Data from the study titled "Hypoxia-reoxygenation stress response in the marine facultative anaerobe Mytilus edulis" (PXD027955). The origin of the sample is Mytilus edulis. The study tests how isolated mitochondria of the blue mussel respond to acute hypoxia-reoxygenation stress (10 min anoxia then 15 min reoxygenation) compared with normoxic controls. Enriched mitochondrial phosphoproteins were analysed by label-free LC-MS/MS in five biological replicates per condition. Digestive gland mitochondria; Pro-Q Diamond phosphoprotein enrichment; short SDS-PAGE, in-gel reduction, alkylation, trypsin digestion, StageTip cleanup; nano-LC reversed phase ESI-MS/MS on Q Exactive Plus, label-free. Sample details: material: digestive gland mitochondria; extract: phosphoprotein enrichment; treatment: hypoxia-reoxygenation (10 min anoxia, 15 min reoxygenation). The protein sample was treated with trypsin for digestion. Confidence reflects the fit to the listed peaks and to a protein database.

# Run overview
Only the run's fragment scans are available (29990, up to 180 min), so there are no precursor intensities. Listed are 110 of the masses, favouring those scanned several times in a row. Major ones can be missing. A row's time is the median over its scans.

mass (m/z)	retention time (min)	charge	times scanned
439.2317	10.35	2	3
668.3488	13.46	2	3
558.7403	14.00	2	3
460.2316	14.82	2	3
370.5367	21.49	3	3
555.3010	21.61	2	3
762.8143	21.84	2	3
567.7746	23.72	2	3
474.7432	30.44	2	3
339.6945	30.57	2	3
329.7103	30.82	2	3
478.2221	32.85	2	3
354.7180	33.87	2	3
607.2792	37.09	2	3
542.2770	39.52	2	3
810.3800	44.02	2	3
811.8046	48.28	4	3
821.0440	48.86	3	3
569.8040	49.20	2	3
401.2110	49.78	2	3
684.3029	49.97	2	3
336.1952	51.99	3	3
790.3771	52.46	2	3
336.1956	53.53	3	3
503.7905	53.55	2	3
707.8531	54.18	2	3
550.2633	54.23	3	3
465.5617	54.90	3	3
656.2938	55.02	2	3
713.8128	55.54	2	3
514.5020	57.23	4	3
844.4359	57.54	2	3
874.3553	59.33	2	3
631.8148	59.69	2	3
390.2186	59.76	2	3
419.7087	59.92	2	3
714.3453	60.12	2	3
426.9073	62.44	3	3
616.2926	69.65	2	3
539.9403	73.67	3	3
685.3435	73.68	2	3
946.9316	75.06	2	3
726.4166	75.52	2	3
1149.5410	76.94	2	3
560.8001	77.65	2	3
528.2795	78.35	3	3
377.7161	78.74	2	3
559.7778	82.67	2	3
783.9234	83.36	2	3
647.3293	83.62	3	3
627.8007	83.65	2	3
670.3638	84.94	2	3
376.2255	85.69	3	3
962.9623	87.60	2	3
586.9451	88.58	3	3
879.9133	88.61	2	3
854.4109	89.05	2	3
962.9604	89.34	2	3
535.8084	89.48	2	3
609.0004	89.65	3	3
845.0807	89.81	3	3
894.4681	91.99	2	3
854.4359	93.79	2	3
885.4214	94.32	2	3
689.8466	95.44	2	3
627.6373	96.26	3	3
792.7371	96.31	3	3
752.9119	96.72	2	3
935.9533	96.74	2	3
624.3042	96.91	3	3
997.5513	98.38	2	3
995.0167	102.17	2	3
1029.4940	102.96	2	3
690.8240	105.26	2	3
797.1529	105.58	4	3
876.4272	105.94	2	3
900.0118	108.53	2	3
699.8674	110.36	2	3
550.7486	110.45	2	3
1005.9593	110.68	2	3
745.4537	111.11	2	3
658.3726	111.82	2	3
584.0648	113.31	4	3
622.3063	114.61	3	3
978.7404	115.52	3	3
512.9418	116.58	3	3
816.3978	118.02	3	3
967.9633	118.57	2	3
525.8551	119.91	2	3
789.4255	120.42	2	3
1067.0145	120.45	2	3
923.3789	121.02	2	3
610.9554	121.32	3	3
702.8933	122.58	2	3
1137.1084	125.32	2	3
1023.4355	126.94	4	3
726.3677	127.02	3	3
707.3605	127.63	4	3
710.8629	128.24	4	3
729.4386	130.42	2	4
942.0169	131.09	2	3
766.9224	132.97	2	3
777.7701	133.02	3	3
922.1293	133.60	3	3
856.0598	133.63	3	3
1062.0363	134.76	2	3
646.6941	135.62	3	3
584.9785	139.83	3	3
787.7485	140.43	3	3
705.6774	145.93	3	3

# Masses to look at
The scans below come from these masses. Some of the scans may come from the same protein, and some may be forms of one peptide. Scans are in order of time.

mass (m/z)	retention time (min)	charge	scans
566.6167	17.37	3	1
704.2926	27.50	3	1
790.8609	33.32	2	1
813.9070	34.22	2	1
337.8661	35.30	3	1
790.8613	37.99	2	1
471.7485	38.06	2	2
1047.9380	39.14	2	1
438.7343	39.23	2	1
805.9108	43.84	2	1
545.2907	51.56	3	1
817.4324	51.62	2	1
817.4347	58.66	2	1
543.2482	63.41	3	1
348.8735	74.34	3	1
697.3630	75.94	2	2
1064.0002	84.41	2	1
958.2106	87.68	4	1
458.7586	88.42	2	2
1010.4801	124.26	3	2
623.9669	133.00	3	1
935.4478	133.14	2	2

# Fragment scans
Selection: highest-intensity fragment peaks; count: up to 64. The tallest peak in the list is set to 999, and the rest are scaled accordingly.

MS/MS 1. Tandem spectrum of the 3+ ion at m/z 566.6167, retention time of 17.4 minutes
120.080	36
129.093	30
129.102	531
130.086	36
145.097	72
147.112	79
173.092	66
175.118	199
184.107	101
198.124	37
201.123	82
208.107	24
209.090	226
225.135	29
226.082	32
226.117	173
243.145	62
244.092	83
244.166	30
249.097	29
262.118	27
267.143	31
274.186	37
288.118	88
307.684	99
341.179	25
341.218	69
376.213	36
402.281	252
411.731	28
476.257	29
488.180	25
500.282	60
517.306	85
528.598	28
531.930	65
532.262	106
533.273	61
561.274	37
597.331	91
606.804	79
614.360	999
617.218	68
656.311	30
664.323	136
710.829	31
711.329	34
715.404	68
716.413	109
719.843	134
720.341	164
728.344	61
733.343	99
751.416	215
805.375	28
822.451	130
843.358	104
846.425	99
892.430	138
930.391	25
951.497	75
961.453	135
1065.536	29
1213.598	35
Ion assignments: y1 +R = 175.118; y2 +V = 274.186; y3 +K = 402.281; y4 +D = 517.306; y5 +P = 614.360; y5++ = 307.684; y6 +H = 751.416; y6++ = 376.213; y7 +A = 822.451; y7++ = 411.731; y8 +E = 951.497; y8++ = 476.257; y9 +N = 1065.536; y9++ = 533.273; y10++ +F = 606.804; y11++ +D = 664.323; y12++ +Q = 728.344; y13+++ +K = 528.598; b2 +NK = 243.145; y4-NH3 = 500.282; y5-NH3 = 597.331; y12-NH3++ = 719.843; b2-H2O = 225.135; b2-NH3 = 226.117; b8-NH3 = 930.391; internal QD = 244.092; internal FN = 262.118; internal PDK = 341.179; imm F = 120.080; y12-NH3++ isotope = 720.341
Candidates, best first: {"NKQDFNEAHPDKVR": 0.99}

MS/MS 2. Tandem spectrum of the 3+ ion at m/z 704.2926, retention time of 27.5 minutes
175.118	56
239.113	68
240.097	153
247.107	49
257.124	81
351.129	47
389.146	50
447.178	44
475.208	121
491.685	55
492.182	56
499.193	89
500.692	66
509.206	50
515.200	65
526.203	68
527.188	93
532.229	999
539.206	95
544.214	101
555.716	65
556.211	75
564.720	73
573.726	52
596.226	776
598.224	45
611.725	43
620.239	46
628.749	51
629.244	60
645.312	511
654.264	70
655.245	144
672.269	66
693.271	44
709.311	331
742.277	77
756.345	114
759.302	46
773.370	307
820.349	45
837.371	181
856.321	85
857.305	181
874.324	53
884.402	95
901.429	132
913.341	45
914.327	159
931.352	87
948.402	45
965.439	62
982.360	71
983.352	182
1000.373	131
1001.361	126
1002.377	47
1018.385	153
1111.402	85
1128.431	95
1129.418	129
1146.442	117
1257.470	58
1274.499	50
Ion assignments: y1 +R = 175.118; y4 +GC(+57.02)M(+15.99) = 539.206; y5 +G = 596.226; y6 +I = 709.311; y7 +Q = 837.371; b4 = 544.214; b5 +Q = 672.269; b6 +S = 759.302; b7 +D = 874.324; b8 +G = 931.352; b9 +S = 1018.385; b10 +Q = 1146.442; b10++ = 573.726; b11 +Q = 1274.499; y4-CH4SO = 475.208; y5-CH4SO = 532.229; y6-CH4SO = 645.312; y7-CH4SO = 773.370; y7-NH3 = 820.349; y8-CH4SO = 901.429; y8-NH3 = 948.402; b3-H2O = 389.146; b4-H2O = 526.203; b4-NH3 = 527.188; b5-H2O = 654.264; b5-NH3 = 655.245; b6-NH3 = 742.277; b7-H2O = 856.321; b7-NH3 = 857.305; b8-H2O = 913.341; b8-NH3 = 914.327; b9-H2O = 1000.373; b9-NH3 = 1001.361; b9-H2O++ = 500.692; b10-H2O = 1128.431; b10-NH3 = 1129.418; b10-H2O++ = 564.720; b11-NH3 = 1257.470; b11-H2O++ = 628.749; b11-NH3++ = 629.244; b12-NH3++ = 693.271; internal QQ = 257.124
Candidates, best first: {"QYDHQSDGSQQQIGGC(+57.02)M(+15.99)R": 0.99}

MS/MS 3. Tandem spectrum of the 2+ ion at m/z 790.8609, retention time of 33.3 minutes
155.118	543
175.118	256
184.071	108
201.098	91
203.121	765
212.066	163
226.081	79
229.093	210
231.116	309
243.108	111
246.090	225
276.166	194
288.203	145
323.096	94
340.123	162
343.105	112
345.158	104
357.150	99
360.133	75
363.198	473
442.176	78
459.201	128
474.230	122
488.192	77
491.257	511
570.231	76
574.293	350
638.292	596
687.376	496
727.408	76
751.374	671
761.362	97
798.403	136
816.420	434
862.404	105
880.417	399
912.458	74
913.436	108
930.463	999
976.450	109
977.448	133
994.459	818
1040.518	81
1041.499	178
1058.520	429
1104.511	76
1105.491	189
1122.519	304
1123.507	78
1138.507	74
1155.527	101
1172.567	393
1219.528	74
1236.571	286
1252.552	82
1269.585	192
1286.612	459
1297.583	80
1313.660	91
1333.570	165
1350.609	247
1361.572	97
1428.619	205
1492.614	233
Ion assignments: y1 +R = 175.118; y2 +T = 276.166; y3 +S = 363.198; y4 +Q = 491.257; y5 +M(+15.99) = 638.292; y6 +L = 751.374; y7 +E = 880.417; y8 +N = 994.459; y9 +Q = 1122.519; y10 +N = 1236.571; y11 +N = 1350.609; b2 +VM = 231.116; b3 +N = 345.158; b4 +N = 459.201; y4-NH3 = 474.230; y5-CH4SO = 574.293; y6-CH4SO = 687.376; y7-CH4SO = 816.420; y7-H2O = 862.404; y8-CH4SO = 930.463; y8-H2O = 976.450; y9-CH4SO = 1058.520; y9-H2O = 1104.511; y9-NH3 = 1105.491; y10-CH4SO = 1172.567; y10-NH3 = 1219.528; y11-CH4SO = 1286.612; y11-NH3 = 1333.570; b4-NH3 = 442.176; b5-NH3 = 570.231; a2 = 203.121; internal NN-CO = 201.098; internal NN = 229.093; internal NQ = 243.108; internal MN = 246.090; internal NNQ = 357.150; internal MNN = 360.133; internal MNNQ = 488.192; y8-H2O isotope = 977.448
Candidates, best first: {"VMNNQNELM(+15.99)QSTR": 0.99}

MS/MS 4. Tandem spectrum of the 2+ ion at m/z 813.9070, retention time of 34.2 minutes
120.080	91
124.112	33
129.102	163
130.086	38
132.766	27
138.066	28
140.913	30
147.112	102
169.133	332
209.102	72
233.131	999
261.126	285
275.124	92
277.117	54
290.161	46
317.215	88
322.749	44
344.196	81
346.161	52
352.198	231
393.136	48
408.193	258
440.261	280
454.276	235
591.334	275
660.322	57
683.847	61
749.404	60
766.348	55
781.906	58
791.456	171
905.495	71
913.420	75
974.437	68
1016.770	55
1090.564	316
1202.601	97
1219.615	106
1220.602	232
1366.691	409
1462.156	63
Ion assignments: y1 +K = 147.112; y3 +AV = 317.215; y4 +H = 454.276; y5 +H = 591.334; y7 +SI = 791.456; y8 +N = 905.495; y10 +GQ = 1090.564; y11 +E = 1219.615; y12 +F = 1366.691; y12++ = 683.847; b2 +M(+15.99)I = 261.126; b3 +F = 408.193; y1-H2O = 129.102; y1-NH3 = 130.086; y11-NH3 = 1202.601; b3-CH4SO = 344.196; a2 = 233.131; p-CH4SO++ = 781.906; internal HA = 209.102; internal HH = 275.124; internal FE = 277.117; internal HHA = 346.161; imm F = 120.080
Candidates, best first: {"M(+15.99)IFEGQNSIHHAVK": 0.99}

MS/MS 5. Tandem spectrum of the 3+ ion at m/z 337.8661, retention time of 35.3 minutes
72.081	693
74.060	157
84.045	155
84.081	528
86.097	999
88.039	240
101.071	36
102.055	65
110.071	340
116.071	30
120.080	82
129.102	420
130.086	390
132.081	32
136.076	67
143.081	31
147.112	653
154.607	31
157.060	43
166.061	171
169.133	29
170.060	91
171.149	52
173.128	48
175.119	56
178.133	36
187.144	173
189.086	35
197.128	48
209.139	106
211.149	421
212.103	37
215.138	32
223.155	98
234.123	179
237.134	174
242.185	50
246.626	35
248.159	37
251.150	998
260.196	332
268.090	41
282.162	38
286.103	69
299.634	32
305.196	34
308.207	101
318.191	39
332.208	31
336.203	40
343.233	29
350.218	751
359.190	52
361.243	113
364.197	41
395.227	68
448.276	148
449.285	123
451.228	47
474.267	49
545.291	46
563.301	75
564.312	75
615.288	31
Ion assignments: y1 +K = 147.112; y1++ = 74.060; y2 +I = 260.196; y3 +T = 361.243; y4 +S = 448.276; y5 +D = 563.301; b2 +LH = 251.150; b3 +V = 350.218; b4 +V = 449.285; b5 +D = 564.312; y1-H2O = 129.102; y1-NH3 = 130.086; y2-H2O = 242.185; y3-H2O = 343.233; y5-H2O = 545.291; b3-H2O = 332.208; a2 = 223.155; internal TI-CO = 187.144; internal ST = 189.086; internal TI-H2O = 197.128; internal HV-CO = 209.139; internal TI = 215.138; internal HV = 237.134; internal HVV = 336.203; internal HVVD = 451.228; imm V = 72.081; imm K-NH3 = 84.081; imm L/I = 86.097; imm D = 88.039; imm H = 110.071
Candidates, best first: {"LHVVDSTIK": 0.99}

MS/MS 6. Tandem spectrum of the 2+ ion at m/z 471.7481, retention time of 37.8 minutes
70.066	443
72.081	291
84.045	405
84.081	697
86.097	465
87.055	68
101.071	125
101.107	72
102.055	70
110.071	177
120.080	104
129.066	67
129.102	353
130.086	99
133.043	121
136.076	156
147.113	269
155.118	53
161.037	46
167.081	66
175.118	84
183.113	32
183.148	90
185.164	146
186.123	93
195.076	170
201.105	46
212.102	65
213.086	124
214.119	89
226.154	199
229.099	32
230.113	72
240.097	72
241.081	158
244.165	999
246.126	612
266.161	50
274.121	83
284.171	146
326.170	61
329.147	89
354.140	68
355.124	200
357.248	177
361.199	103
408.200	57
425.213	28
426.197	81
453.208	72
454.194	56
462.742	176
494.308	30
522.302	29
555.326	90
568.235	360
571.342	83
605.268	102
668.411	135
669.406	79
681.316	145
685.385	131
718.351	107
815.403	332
Ion assignments: y1 +K = 147.113; y2 +P = 244.165; y3 +L = 357.248; y5 +VD = 571.342; y6 +N = 685.385; y1-H2O = 129.102; y1-NH3 = 130.086; y2-H2O = 226.154; b2-H2O = 240.097; b2-NH3 = 241.081; b3-H2O = 354.140; b3-NH3 = 355.124; b4-H2O = 453.208; b4-NH3 = 454.194; b5-H2O = 568.235; b6-H2O = 681.316; a1 = 101.071; a2 = 230.113; p-H2O++ = 462.742; internal NV-CO = 186.123; internal NV = 214.119; internal DLP = 326.170; internal NVD = 329.147; imm P = 70.066; imm V = 72.081; imm E-H2O = 84.045; imm K-NH3 = 84.081; imm L/I = 86.097; imm N = 87.055; imm K = 101.107; imm E = 102.055
Candidates, best first: {"QENVDLPK": 0.99}

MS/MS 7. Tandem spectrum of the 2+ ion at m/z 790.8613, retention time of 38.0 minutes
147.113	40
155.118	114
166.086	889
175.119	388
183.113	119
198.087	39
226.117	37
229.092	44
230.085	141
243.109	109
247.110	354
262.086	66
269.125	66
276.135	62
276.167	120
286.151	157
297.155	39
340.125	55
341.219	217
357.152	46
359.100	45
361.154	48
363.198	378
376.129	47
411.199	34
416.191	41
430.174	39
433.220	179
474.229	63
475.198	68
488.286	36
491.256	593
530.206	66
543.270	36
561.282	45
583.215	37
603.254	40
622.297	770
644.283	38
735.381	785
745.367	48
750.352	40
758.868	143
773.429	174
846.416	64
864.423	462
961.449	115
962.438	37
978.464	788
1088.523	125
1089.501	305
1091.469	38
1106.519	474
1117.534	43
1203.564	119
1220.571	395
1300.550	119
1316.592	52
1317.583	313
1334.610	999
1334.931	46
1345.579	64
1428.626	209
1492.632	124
Same precursor as scan 3, but 5 min later. A modification may sit on another residue here, which would move the fragments between the two sites. Shared peaks include scan 3's y1, y2, y3 and y4.
Ion assignments: y1 +R = 175.119; y2 +T = 276.167; y3 +S = 363.198; y4 +Q = 491.256; y5 +M = 622.297; y6 +L = 735.381; y7 +E = 864.423; y8 +N = 978.464; y9 +Q = 1106.519; y10 +N = 1220.571; y11 +N = 1334.610; b2 +VM(+15.99) = 247.110; b3 +N = 361.154; b4 +N = 475.198; b5 +Q = 603.254; y4-NH3 = 474.229; y7-H2O = 846.416; y9-H2O = 1088.523; y9-NH3 = 1089.501; y11-H2O = 1316.592; y11-NH3 = 1317.583; b2-CH4SO = 183.113; b3-CH4SO = 297.155; b4-CH4SO = 411.199; internal NN = 229.092; internal NQ = 243.109; internal M(+15.99)N = 262.086; internal NNQ = 357.152; internal M(+15.99)NN = 376.129
Candidates, best first: {"VM(+15.99)NNQNELMQSTR": 0.99}

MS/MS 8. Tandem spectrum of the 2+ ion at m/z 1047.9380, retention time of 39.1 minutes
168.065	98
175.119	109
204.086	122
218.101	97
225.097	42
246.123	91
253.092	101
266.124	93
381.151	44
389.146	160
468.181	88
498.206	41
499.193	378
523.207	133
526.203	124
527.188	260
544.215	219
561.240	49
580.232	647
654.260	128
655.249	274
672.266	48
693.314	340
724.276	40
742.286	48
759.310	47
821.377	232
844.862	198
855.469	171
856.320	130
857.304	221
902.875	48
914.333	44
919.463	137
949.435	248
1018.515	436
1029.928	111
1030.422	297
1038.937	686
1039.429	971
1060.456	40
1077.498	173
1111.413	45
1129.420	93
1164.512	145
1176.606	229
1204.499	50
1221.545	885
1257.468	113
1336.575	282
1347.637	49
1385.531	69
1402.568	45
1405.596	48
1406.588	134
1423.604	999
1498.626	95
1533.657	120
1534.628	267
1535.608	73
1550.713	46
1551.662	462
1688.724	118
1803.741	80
Against scan 2, the neutral mass is about 15.99 Da lighter. Recurring here: that scan's b4, b5, b6 and y1. Shifted by that mass: scan 2's y4 to 523.207, y5 to 580.232, y6 to 693.314, y7 to 821.377.
Ion assignments: y1 +R = 175.119; y4 +GC(+57.02)M = 523.207; y5 +G = 580.232; y6 +I = 693.314; y7 +Q = 821.377; y8 +Q = 949.435; y9 +Q = 1077.498; y10 +S = 1164.512; y11 +G = 1221.545; y12 +D = 1336.575; y13 +S = 1423.604; y14 +Q = 1551.662; y15 +H = 1688.724; y15++ = 844.862; y16 +D = 1803.741; b4 = 544.215; b5 +Q = 672.266; b6 +S = 759.310; b12 = 1402.568; y9-NH3 = 1060.456; y11-NH3 = 1204.499; y13-H2O = 1405.596; y13-NH3 = 1406.588; y14-H2O = 1533.657; y14-NH3 = 1534.628; b3-H2O = 389.146; b4-H2O = 526.203; b4-NH3 = 527.188; b5-H2O = 654.260; b5-NH3 = 655.249; b6-NH3 = 742.286; b7-H2O = 856.320; b7-NH3 = 857.304; b8-NH3 = 914.333; b10-NH3 = 1129.420; b11-NH3 = 1257.468; b12-NH3 = 1385.531; b13-NH3 = 1498.626; p-H2O++ = 1038.937; p-NH3++ = 1039.429; internal DH-CO = 225.097; internal DH = 253.092; internal HQ = 266.124; internal DHQ = 381.151; internal DHQS = 468.181
Candidates, best first: {"QYDHQSDGSQQQIGGC(+57.02)MR": 0.99}

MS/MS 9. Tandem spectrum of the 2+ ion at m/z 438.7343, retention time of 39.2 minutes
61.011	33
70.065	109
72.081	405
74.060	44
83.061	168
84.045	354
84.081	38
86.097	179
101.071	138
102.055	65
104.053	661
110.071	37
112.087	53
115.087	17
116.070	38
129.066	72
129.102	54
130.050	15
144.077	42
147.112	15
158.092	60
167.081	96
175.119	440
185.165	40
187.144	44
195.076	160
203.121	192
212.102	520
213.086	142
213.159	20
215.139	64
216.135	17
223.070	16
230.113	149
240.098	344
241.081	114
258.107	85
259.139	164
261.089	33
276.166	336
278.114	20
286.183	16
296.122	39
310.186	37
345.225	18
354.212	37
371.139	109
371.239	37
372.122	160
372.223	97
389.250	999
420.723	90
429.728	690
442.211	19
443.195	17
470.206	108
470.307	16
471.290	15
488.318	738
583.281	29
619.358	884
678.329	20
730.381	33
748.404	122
Ion assignments: y1 +R = 175.119; y2 +T = 276.166; y3 +L = 389.250; y4 +V = 488.318; y5 +M = 619.358; y5++ = 310.186; y6 +E = 748.404; b2 +QE = 258.107; y1-NH3 = 158.092; y2-NH3 = 259.139; y3-H2O = 371.239; y3-NH3 = 372.223; y4-H2O = 470.307; y4-NH3 = 471.290; b2-H2O = 240.098; b2-NH3 = 241.081; b3-H2O = 371.139; b3-NH3 = 372.122; b4-H2O = 470.206; a1 = 101.071; a2 = 230.113; p-H2O++ = 429.728; internal VL-CO = 185.165; internal LT-CO = 187.144; internal VL = 213.159; internal LT = 215.139; internal EM = 261.089; imm V = 72.081; imm T = 74.060; imm E-H2O = 84.045; imm L/I = 86.097; imm E = 102.055; imm M = 104.053; imm R-NH3 = 112.087
Candidates, best first: {"QEMVLTR": 0.99}

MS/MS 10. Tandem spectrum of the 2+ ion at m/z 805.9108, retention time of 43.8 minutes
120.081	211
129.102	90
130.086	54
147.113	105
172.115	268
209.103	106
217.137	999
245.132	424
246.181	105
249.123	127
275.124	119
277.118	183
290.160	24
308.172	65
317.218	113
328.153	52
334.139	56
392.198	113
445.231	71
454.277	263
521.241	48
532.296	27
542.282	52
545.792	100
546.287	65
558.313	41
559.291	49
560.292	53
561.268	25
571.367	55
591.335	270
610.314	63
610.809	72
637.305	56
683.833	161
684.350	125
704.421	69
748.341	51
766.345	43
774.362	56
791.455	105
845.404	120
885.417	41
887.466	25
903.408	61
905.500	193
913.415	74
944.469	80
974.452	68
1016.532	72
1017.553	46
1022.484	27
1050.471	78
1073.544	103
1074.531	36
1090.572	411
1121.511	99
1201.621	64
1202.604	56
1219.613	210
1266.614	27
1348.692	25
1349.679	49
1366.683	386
Relative to scan 4, the neutral mass is about 15.99 Da lighter. Shared peaks include scan 4's y3, y4, y5, y7, y8, y10, y11 and y12. Moved by the same mass: that scan's b2 to 245.132, b3 to 392.198.
Ion assignments: y1 +K = 147.113; y2 +V = 246.181; y3 +A = 317.218; y4 +H = 454.277; y5 +H = 591.335; y6 +I = 704.421; y7 +S = 791.455; y8 +N = 905.500; y10 +GQ = 1090.572; y10++ = 545.792; y11 +E = 1219.613; y11++ = 610.314; y12 +F = 1366.683; b2 +MI = 245.132; b3 +F = 392.198; b4 +E = 521.241; y1-H2O = 129.102; y1-NH3 = 130.086; y9-NH3 = 1016.532; y10-NH3 = 1073.544; y11-H2O = 1201.621; y11-NH3 = 1202.604; y12-H2O = 1348.692; y12-NH3 = 1349.679; a2 = 217.137; internal HA = 209.103; internal FE-CO = 249.123; internal HH = 275.124; internal FE = 277.118; internal HAV = 308.172; internal FEG = 334.139; internal HHAV = 445.231; imm F = 120.081
Candidates, best first: {"MIFEGQNSIHHAVK": 0.99}

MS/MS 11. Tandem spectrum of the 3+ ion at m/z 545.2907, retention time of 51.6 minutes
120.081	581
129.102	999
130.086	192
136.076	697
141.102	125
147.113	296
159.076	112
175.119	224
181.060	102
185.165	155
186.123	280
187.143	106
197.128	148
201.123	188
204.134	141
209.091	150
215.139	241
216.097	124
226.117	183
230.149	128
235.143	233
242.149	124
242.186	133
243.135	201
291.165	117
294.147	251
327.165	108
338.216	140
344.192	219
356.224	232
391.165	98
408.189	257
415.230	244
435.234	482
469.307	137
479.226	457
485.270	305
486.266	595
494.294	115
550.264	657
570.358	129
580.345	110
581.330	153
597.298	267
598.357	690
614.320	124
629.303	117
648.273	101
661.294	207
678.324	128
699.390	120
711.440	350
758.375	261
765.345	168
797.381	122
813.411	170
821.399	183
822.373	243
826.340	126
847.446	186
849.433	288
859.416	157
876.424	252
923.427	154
Ion assignments: y1 +K = 147.113; y5 = 550.264; y6 +Q = 678.324; y7 +S = 765.345; y8 +G = 822.373; y9 +T = 923.427; b3 +NKL = 356.224; b4 +E = 485.270; b4++ = 243.135; b5 +L = 598.357; b6 +L = 711.440; y1-H2O = 129.102; y1-NH3 = 130.086; y6-NH3 = 661.294; b2-NH3 = 226.117; b3-H2O = 338.216; b5-H2O = 580.345; b5-NH3 = 581.330; b5-NH3++ = 291.165; a5 = 570.358
Candidates, best first: {"NKLELLTGSQSANMK": 0.98}

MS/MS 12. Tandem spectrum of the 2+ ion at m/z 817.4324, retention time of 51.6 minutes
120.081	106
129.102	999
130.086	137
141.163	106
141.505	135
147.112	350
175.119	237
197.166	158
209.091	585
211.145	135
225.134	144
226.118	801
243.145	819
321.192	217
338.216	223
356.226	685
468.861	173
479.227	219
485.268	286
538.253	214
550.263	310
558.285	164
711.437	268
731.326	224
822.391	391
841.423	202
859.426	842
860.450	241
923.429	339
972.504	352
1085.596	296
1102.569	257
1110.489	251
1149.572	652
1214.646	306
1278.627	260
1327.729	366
Same neutral mass as scan 11, at another charge and at about the same time. The peaks in common include that scan's b3, b4, b6, y1, y5 and y9.
Ion assignments: y1 +K = 147.112; y5 = 550.263; y9 = 923.429; y11 +LL = 1149.572; y12 +E = 1278.627; b2 +NK = 243.145; b3 +L = 356.226; b4 +E = 485.268; b6 +LL = 711.437; y1-H2O = 129.102; y1-NH3 = 130.086; b2-H2O = 225.134; b2-NH3 = 226.118; b3-H2O = 338.216
Candidates, best first: {"NKLELLTGSQSANMK": 0.99}

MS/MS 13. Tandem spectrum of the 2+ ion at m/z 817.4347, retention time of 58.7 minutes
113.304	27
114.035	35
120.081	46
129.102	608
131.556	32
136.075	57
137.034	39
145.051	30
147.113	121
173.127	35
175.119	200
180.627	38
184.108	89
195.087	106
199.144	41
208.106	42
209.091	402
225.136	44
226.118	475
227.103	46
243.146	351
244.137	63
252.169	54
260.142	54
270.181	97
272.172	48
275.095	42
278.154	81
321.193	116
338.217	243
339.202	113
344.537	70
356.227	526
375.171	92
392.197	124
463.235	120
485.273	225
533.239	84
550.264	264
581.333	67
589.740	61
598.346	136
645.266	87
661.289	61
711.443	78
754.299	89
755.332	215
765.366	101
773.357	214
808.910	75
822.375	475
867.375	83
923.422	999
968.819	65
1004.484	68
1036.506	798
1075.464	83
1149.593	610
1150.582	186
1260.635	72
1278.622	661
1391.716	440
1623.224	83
Same neutral mass as scan 11, at another charge, but 7 min later. The peaks in common include scan 11's b3, b4, b5, b6, y1, y5, y8 and y9.
Ion assignments: y1 +K = 147.113; y2 +M = 278.154; y3 +N = 392.197; y4 +A = 463.235; y5 +S = 550.264; y7 +SQ = 765.366; y8 +G = 822.375; y9 +T = 923.422; y10 +L = 1036.506; y11 +L = 1149.593; y12 +E = 1278.622; y13 +L = 1391.716; b2 +NK = 243.146; b3 +L = 356.227; b4 +E = 485.273; b5 +L = 598.346; b6 +L = 711.443; y1-H2O = 129.102; y2-H2O = 260.142; y3-NH3 = 375.171; y5-NH3 = 533.239; y6-NH3 = 661.289; y12-H2O = 1260.635; b2-H2O = 225.136; b2-NH3 = 226.118; b3-H2O = 338.217; b3-NH3 = 339.202; b5-NH3 = 581.333; p-NH3++ = 808.910
Candidates, best first: {"NKLELLTGSQSANMK": 0.99}

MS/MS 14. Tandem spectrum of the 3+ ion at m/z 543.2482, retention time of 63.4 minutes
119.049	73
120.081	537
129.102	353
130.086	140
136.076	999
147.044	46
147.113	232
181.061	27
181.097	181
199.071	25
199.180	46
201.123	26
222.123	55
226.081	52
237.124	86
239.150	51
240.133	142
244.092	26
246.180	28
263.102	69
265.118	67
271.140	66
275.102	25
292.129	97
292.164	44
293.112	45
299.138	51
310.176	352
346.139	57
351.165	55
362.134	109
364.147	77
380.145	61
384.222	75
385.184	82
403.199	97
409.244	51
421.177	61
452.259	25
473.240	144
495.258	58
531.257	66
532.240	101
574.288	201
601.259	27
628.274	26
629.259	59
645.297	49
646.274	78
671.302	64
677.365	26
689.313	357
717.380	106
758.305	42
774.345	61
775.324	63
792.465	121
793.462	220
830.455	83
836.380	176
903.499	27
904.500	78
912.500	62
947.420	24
Ion assignments: y1 +K = 147.113; y2 +Y = 310.176; y3 +Y = 473.240; y3++ = 237.124; y4 +T = 574.288; y5 +D = 689.313; y6 +F = 836.380; y1-H2O = 129.102; y1-NH3 = 130.086; y2-H2O = 292.164; y5-H2O = 671.302; y7-H2O = 947.420; b2-H2O = 239.150; b2-NH3 = 240.133; b2-H2O++ = 120.081; b3-NH3 = 403.199; b4-H2O = 531.257; b4-NH3 = 532.240; b5-H2O = 645.297; b6-H2O = 774.345; b6-NH3 = 775.324; internal EN-H2O = 226.081; internal EN = 244.092; internal FD = 263.102; internal TY = 265.118; internal YE-H2O = 275.102; internal YE = 293.112; internal FDT-H2O = 346.139; internal DTY-H2O = 362.134; internal FDT = 364.147; internal DTY = 380.145; imm Y = 136.076
Candidates, best first: {"QKYENEFDTYYK": 0.99}

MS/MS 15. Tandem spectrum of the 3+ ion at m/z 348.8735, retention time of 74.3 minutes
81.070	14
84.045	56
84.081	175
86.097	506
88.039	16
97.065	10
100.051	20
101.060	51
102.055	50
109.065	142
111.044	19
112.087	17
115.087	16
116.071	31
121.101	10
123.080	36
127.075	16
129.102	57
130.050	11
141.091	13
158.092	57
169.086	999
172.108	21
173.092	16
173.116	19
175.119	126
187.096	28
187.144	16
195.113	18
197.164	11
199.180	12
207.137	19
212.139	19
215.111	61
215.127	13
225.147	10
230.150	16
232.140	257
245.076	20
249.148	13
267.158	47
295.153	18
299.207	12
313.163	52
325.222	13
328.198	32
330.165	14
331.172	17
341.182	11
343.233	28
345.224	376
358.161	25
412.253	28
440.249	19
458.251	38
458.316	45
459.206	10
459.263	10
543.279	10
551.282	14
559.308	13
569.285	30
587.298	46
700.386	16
Ion assignments: y1 +R = 175.119; y2 +G = 232.140; y3 +L = 345.224; y3++ = 173.116; b2 +KT = 230.150; b3 +L = 343.233; b5 +DE = 587.298; b6 +L = 700.386; y1-NH3 = 158.092; y2-NH3 = 215.111; y3-NH3 = 328.198; b2-H2O = 212.139; b3-H2O = 325.222; b4-H2O = 440.249; a5 = 559.308; internal DE = 245.076; internal TLD = 330.165; internal LDE = 358.161; internal TLDE = 459.206; imm E-H2O = 84.045; imm K-NH3 = 84.081; imm L/I = 86.097; imm D = 88.039; imm E = 102.055; imm R-NH3 = 112.087
Candidates, best first: {"KTLDELLGR": 0.99}

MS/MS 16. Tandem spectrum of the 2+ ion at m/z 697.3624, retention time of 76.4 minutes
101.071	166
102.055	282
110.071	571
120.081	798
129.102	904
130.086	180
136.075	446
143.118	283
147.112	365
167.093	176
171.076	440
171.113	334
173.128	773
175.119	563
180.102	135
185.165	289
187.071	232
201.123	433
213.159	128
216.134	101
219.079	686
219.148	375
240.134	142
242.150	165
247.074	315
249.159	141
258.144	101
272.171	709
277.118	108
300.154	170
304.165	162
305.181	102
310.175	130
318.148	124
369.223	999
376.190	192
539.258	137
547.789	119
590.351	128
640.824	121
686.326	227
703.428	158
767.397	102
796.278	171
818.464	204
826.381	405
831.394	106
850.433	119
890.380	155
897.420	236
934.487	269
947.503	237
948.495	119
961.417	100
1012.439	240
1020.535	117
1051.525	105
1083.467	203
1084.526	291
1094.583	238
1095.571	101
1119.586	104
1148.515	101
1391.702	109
Ion assignments: y1 +K = 147.112; y5 = 590.351; y6 +L = 703.428; y7 +D = 818.464; y8 +E = 947.503; y9 +F = 1094.583; y9++ = 547.789; y11++ +GE = 640.824; b2 +LG = 171.113; b3 +E = 300.154; y1-H2O = 129.102; y1-NH3 = 130.086; y2-H2O = 258.144; a2 = 143.118; imm E = 102.055; imm F = 120.081
Candidates, best first: {"LGEFEDLSKVEK": 0.99}

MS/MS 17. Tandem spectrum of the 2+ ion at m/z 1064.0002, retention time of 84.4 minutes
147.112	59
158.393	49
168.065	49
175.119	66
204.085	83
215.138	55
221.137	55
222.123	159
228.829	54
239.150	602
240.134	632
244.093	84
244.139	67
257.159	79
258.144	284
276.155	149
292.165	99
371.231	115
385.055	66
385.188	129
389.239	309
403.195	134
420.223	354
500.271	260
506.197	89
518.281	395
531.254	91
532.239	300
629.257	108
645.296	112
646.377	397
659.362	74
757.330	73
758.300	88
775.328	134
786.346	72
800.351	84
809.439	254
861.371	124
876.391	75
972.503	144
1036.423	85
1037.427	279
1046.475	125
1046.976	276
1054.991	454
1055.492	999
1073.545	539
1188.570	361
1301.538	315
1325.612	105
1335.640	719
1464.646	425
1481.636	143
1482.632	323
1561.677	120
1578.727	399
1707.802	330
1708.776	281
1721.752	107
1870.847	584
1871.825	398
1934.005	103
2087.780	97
Against scan 14, this peptide measures about 499.26 Da heavier. Recurring here: that scan's y1. Moved by the same mass: scan 14's y2 to 809.439 (y6 here), y3 to 972.503 (y7 here), y4 to 1073.545 (y8 here), y5 to 1188.570 (y9 here), y6 to 1335.640 (y10 here).
Ion assignments: y1 +K = 147.112; y2 +E = 276.155; y3 +L = 389.239; y4 +E = 518.281; y5 +K = 646.377; y6 +Y = 809.439; y7 +Y = 972.503; y8 +T = 1073.545; y9 +D = 1188.570; y10 +F = 1335.640; y12 +NE = 1578.727; y14 +YE = 1870.847; b2 +QK = 257.159; b3 +Y = 420.223; b11 = 1481.636; y2-H2O = 258.144; y3-H2O = 371.231; y4-H2O = 500.271; b2-H2O = 239.150; b2-NH3 = 240.134; b3-NH3 = 403.195; b4-H2O = 531.254; b4-NH3 = 532.239; b5-H2O = 645.296; b6-NH3 = 775.328; b8-H2O = 1036.423; b8-NH3 = 1037.427; b10-NH3 = 1301.538; b13-NH3 = 1721.752; b13-NH3++ = 861.371; p-H2O++ = 1054.991; p-NH3++ = 1055.492; internal EN = 244.093; internal KY = 292.165
Candidates, best first: {"QKYENEFDTYYKELEK": 0.99}

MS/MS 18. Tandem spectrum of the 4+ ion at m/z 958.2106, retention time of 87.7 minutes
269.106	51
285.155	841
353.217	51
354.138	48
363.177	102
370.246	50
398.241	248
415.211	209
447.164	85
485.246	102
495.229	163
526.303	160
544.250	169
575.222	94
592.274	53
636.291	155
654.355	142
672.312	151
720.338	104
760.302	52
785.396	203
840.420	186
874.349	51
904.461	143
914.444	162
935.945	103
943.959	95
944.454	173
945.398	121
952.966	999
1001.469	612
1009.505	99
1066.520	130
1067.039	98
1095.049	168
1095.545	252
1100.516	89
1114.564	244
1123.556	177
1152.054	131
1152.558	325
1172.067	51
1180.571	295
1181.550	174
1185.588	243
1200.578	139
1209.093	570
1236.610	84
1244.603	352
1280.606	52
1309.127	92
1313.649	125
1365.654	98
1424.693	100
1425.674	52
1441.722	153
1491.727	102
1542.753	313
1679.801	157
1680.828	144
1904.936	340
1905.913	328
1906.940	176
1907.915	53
Ion assignments: y3 +HMK = 415.211; y4 +E = 544.250; y5 +Q = 672.312; y6 +L = 785.396; y7 +E = 914.444; y8 +S = 1001.469; y9 +I = 1114.564; y10 +A = 1185.588; y11 +Q = 1313.649; y12 +Q = 1441.722; y13 +T = 1542.753; y14 +H = 1679.801; y14++ = 840.420; y16 +PQ = 1904.936; y16++ = 952.966; y17++ +L = 1009.505; y19++ +GG = 1066.520; y20++ +G = 1095.049; y21++ +G = 1123.556; y22++ +G = 1152.054; y23++ +G = 1180.571; y24++ +G = 1209.093; y25++ +A = 1244.603; y29++ = 1365.654; b3 +ANV = 285.155; b4 +I = 398.241; b5 +Q = 526.303; b6 +Q = 654.355; b10 = 1100.516; y12-NH3 = 1424.693; y16-H2O++ = 943.959; y16-NH3++ = 944.454; y23-NH3++ = 1172.067; y24-NH3++ = 1200.578; a4 = 370.246; internal HM = 269.106; internal PQH = 363.177; internal QNM(+15.99)G = 447.164; internal QHTQ = 495.229; internal PQHTQQ = 720.338; y20++ isotope = 1095.545; y22++ isotope = 1152.558
Candidates, best first: {"ANVIQQNM(+15.99)GQGGGAAGGGGGGGLPQHTQQAISELQEHMK": 0.99}

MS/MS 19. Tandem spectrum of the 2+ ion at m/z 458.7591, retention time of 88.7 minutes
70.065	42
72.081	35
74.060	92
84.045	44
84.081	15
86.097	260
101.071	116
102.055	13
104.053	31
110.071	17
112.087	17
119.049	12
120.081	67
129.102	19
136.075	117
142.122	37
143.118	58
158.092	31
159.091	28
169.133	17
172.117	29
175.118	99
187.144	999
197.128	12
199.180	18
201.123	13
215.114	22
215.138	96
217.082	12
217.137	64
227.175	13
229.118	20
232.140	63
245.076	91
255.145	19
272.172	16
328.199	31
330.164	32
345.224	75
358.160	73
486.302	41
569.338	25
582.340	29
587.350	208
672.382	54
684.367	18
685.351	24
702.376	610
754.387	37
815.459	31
Relative to scan 15, this peptide measures about 128.10 Da lighter. Recurring here: that scan's y1, y2 and y3. Shifted by that mass: that scan's b3 to 215.138 (b2 here).
Ion assignments: y1 +R = 175.118; y2 +G = 232.140; y3 +L = 345.224; y5 +EL = 587.350; y6 +D = 702.376; y7 +L = 815.459; b2 +TL = 215.138; b3 +D = 330.164; y1-NH3 = 158.092; y2-NH3 = 215.114; y3-NH3 = 328.199; y5-H2O = 569.338; y6-H2O = 684.367; y6-NH3 = 685.351; b2-H2O = 197.128; a1 = 74.060; a2 = 187.144; internal LL-CO = 199.180; internal LD-CO = 201.123; internal DE-CO = 217.082; internal LL = 227.175; internal LD = 229.118; internal DE = 245.076; internal LDE = 358.160; imm E-H2O = 84.045; imm L/I = 86.097; imm E = 102.055; imm R-NH3 = 112.087
Candidates, best first: {"TLDELLGR": 0.99}

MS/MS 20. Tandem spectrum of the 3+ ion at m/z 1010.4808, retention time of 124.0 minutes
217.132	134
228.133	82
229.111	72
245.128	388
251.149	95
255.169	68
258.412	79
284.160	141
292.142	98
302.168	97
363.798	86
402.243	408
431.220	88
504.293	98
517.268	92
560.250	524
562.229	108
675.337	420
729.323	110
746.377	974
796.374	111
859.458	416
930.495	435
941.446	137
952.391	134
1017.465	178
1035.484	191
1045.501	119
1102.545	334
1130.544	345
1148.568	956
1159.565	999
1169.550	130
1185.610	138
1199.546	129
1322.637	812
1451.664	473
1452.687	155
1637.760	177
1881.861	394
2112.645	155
Ion assignments: y3 +NIR = 402.243; y4 +D = 517.268; y6 +SA = 675.337; y7 +A = 746.377; y8 +I = 859.458; y9 +A = 930.495; y11 +GD = 1102.545; y12 +G = 1159.565; y13 +Y = 1322.637; y14 +E = 1451.664; y15 +W = 1637.760; y17 +PF = 1881.861; y17++ = 941.446; y22++ = 1199.546; b3 +GPH = 292.142; b5 +LV = 504.293; b10 = 1035.484; b11 +I = 1148.568; b10-H2O = 1017.465; b11-H2O = 1130.544; b22-NH3++ = 1169.550; internal PF-CO = 217.132; internal VQ = 228.133; internal PF = 245.128; internal HL = 251.149; internal PFWE = 560.250
Candidates, best first: {"GPHLVQSDNSIPFWEYGGDAIASADNIR": 0.99}

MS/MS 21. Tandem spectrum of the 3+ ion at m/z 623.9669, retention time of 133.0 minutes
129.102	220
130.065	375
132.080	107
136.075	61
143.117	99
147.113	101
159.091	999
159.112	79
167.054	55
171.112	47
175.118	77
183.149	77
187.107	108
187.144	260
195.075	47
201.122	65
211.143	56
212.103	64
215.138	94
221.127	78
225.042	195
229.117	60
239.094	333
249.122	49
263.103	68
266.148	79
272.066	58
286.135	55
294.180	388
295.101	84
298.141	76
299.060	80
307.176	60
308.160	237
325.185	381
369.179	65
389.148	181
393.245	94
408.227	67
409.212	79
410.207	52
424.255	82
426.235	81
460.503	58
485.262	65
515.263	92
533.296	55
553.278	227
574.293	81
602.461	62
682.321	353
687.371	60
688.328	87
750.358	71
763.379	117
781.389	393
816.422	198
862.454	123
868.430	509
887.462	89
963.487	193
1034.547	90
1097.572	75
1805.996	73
Ion assignments: y1 +K = 147.113; y2 +F = 294.180; y3 +V = 393.245; y4 +C(+57.02) = 553.278; y5 +E = 682.321; y6 +V = 781.389; y7 +S = 868.430; b2 +NP = 212.103; b3 +I = 325.185; b4 +T = 426.235; b6 +FD = 688.328; y1-H2O = 129.102; y6-H2O = 763.379; b2-NH3 = 195.075; b3-H2O = 307.176; b3-NH3 = 308.160; b4-H2O = 408.227; b4-NH3 = 409.212; internal SV-CO = 159.112; internal PI-CO = 183.149; internal SV = 187.107; internal IT-CO = 187.144; internal VE-CO = 201.122; internal PI = 211.143; internal IT = 215.138; internal TF-CO = 221.127; internal VE = 229.117; internal TF = 249.122; internal FD = 263.103; internal VEC(+57.02) = 389.148; imm W = 159.091
Candidates, best first: {"NPITFDQWSVEC(+57.02)VFK": 0.99}

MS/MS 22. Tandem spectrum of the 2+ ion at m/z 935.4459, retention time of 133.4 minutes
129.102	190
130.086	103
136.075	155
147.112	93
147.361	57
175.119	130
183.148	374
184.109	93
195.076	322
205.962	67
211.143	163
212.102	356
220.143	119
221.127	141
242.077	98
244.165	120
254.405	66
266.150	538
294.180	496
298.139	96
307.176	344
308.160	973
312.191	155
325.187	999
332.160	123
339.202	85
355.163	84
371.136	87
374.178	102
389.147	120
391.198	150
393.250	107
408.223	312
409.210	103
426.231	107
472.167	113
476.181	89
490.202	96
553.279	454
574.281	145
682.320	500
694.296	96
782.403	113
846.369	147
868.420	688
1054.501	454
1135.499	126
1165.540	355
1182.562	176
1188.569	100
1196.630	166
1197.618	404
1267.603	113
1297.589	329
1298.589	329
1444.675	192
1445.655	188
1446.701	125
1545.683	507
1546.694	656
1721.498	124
The same neutral mass as scan 21, in a different charge state and at about the same time. Shared peaks include that scan's b3, b4, y1, y2, y3, y4, y5 and y7.
Ion assignments: y1 +K = 147.112; y2 +F = 294.180; y3 +V = 393.250; y4 +C(+57.02) = 553.279; y5 +E = 682.320; y7 +SV = 868.420; y8 +W = 1054.501; y9 +Q = 1182.562; y10 +D = 1297.589; y12 +TF = 1545.683; b2 +NP = 212.102; b3 +I = 325.187; b4 +T = 426.231; b10 = 1188.569; y1-H2O = 129.102; y1-NH3 = 130.086; y9-NH3 = 1165.540; b2-NH3 = 195.076; b3-H2O = 307.176; b3-NH3 = 308.160; b4-H2O = 408.223; b4-NH3 = 409.210; a2 = 184.109; internal PI-CO = 183.148; internal PI = 211.143; internal PIT = 312.191; internal VEC(+57.02)-H2O = 371.136; internal VEC(+57.02) = 389.147; internal SVEC(+57.02) = 476.181; internal PITFD = 574.281; y10 isotope = 1298.589; y12 isotope = 1546.694
Candidates, best first: {"NPITFDQWSVEC(+57.02)VFK": 0.99}

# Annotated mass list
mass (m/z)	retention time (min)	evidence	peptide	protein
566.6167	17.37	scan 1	NKQDFNEAHPDKVR	LMAN1 (A0A8S3REJ3)
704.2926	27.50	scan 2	QYDHQSDGSQQQIGGC(+57.02)M(+15.99)R	LMAN1 (A0A8S3REJ3)
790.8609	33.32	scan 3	VMNNQNELM(+15.99)QSTR	a variant or close relative of LMAN1 (A0A8S3REJ3)
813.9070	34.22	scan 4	M(+15.99)IFEGQNSIHHAVK	LMAN1 (A0A8S3REJ3)
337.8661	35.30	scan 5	LHVVDSTIK	TBCB (A0A8S3VQ39)
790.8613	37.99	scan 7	VM(+15.99)NNQNELMQSTR	a variant or close relative of LMAN1 (A0A8S3REJ3)
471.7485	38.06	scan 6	QENVDLPK	LMAN1 (A0A8S3REJ3)
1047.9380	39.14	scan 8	QYDHQSDGSQQQIGGC(+57.02)MR	LMAN1 (A0A8S3REJ3)
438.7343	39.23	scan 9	QEMVLTR	LMAN1 (A0A8S3REJ3)
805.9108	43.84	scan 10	MIFEGQNSIHHAVK	LMAN1 (A0A8S3REJ3)
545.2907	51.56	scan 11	NKLELLTGSQSANMK	TBCB (A0A8S3VQ39)
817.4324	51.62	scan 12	NKLELLTGSQSANMK	TBCB (A0A8S3VQ39)
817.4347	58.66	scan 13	NKLELLTGSQSANMK	TBCB (A0A8S3VQ39)
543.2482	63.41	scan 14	QKYENEFDTYYK	a variant or close relative of LMAN1 (A0A8S3REJ3)
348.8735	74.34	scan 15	KTLDELLGR	LMAN1 (A0A8S3REJ3)
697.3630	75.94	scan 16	LGEFEDLSKVEK	TBCB (A0A8S3VQ39)
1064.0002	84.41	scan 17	QKYENEFDTYYKELEK	a variant or close relative of LMAN1 (A0A8S3REJ3)
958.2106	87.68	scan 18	ANVIQQNM(+15.99)GQGGGAAGGGGGGGLPQHTQQAISELQEHMK	LMAN1 (A0A8S3REJ3)
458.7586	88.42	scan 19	TLDELLGR	LMAN1 (A0A8S3REJ3)
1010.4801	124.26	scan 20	GPHLVQSDNSIPFWEYGGDAIASADNIR	LMAN1 (A0A8S3REJ3)
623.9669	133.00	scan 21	NPITFDQWSVEC(+57.02)VFK	LMAN1 (A0A8S3REJ3)
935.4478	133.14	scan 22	NPITFDQWSVEC(+57.02)VFK	LMAN1 (A0A8S3REJ3)

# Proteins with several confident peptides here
- Scans 1, 2, 3, 4, 6, 7, 8, 9, 10, 14, 15, 17, 18, 19, 20, 21 and 22: 13 peptides of LMAN1 (MEDL_21313, A0A8S3REJ3) or of its close relatives.
- Scans 5, 11, 12, 13 and 16: 3 peptides of TBCB (MEDL_68727, A0A8S3VQ39). These scans cover residues 40-54 and 86-106 of its 250 residues.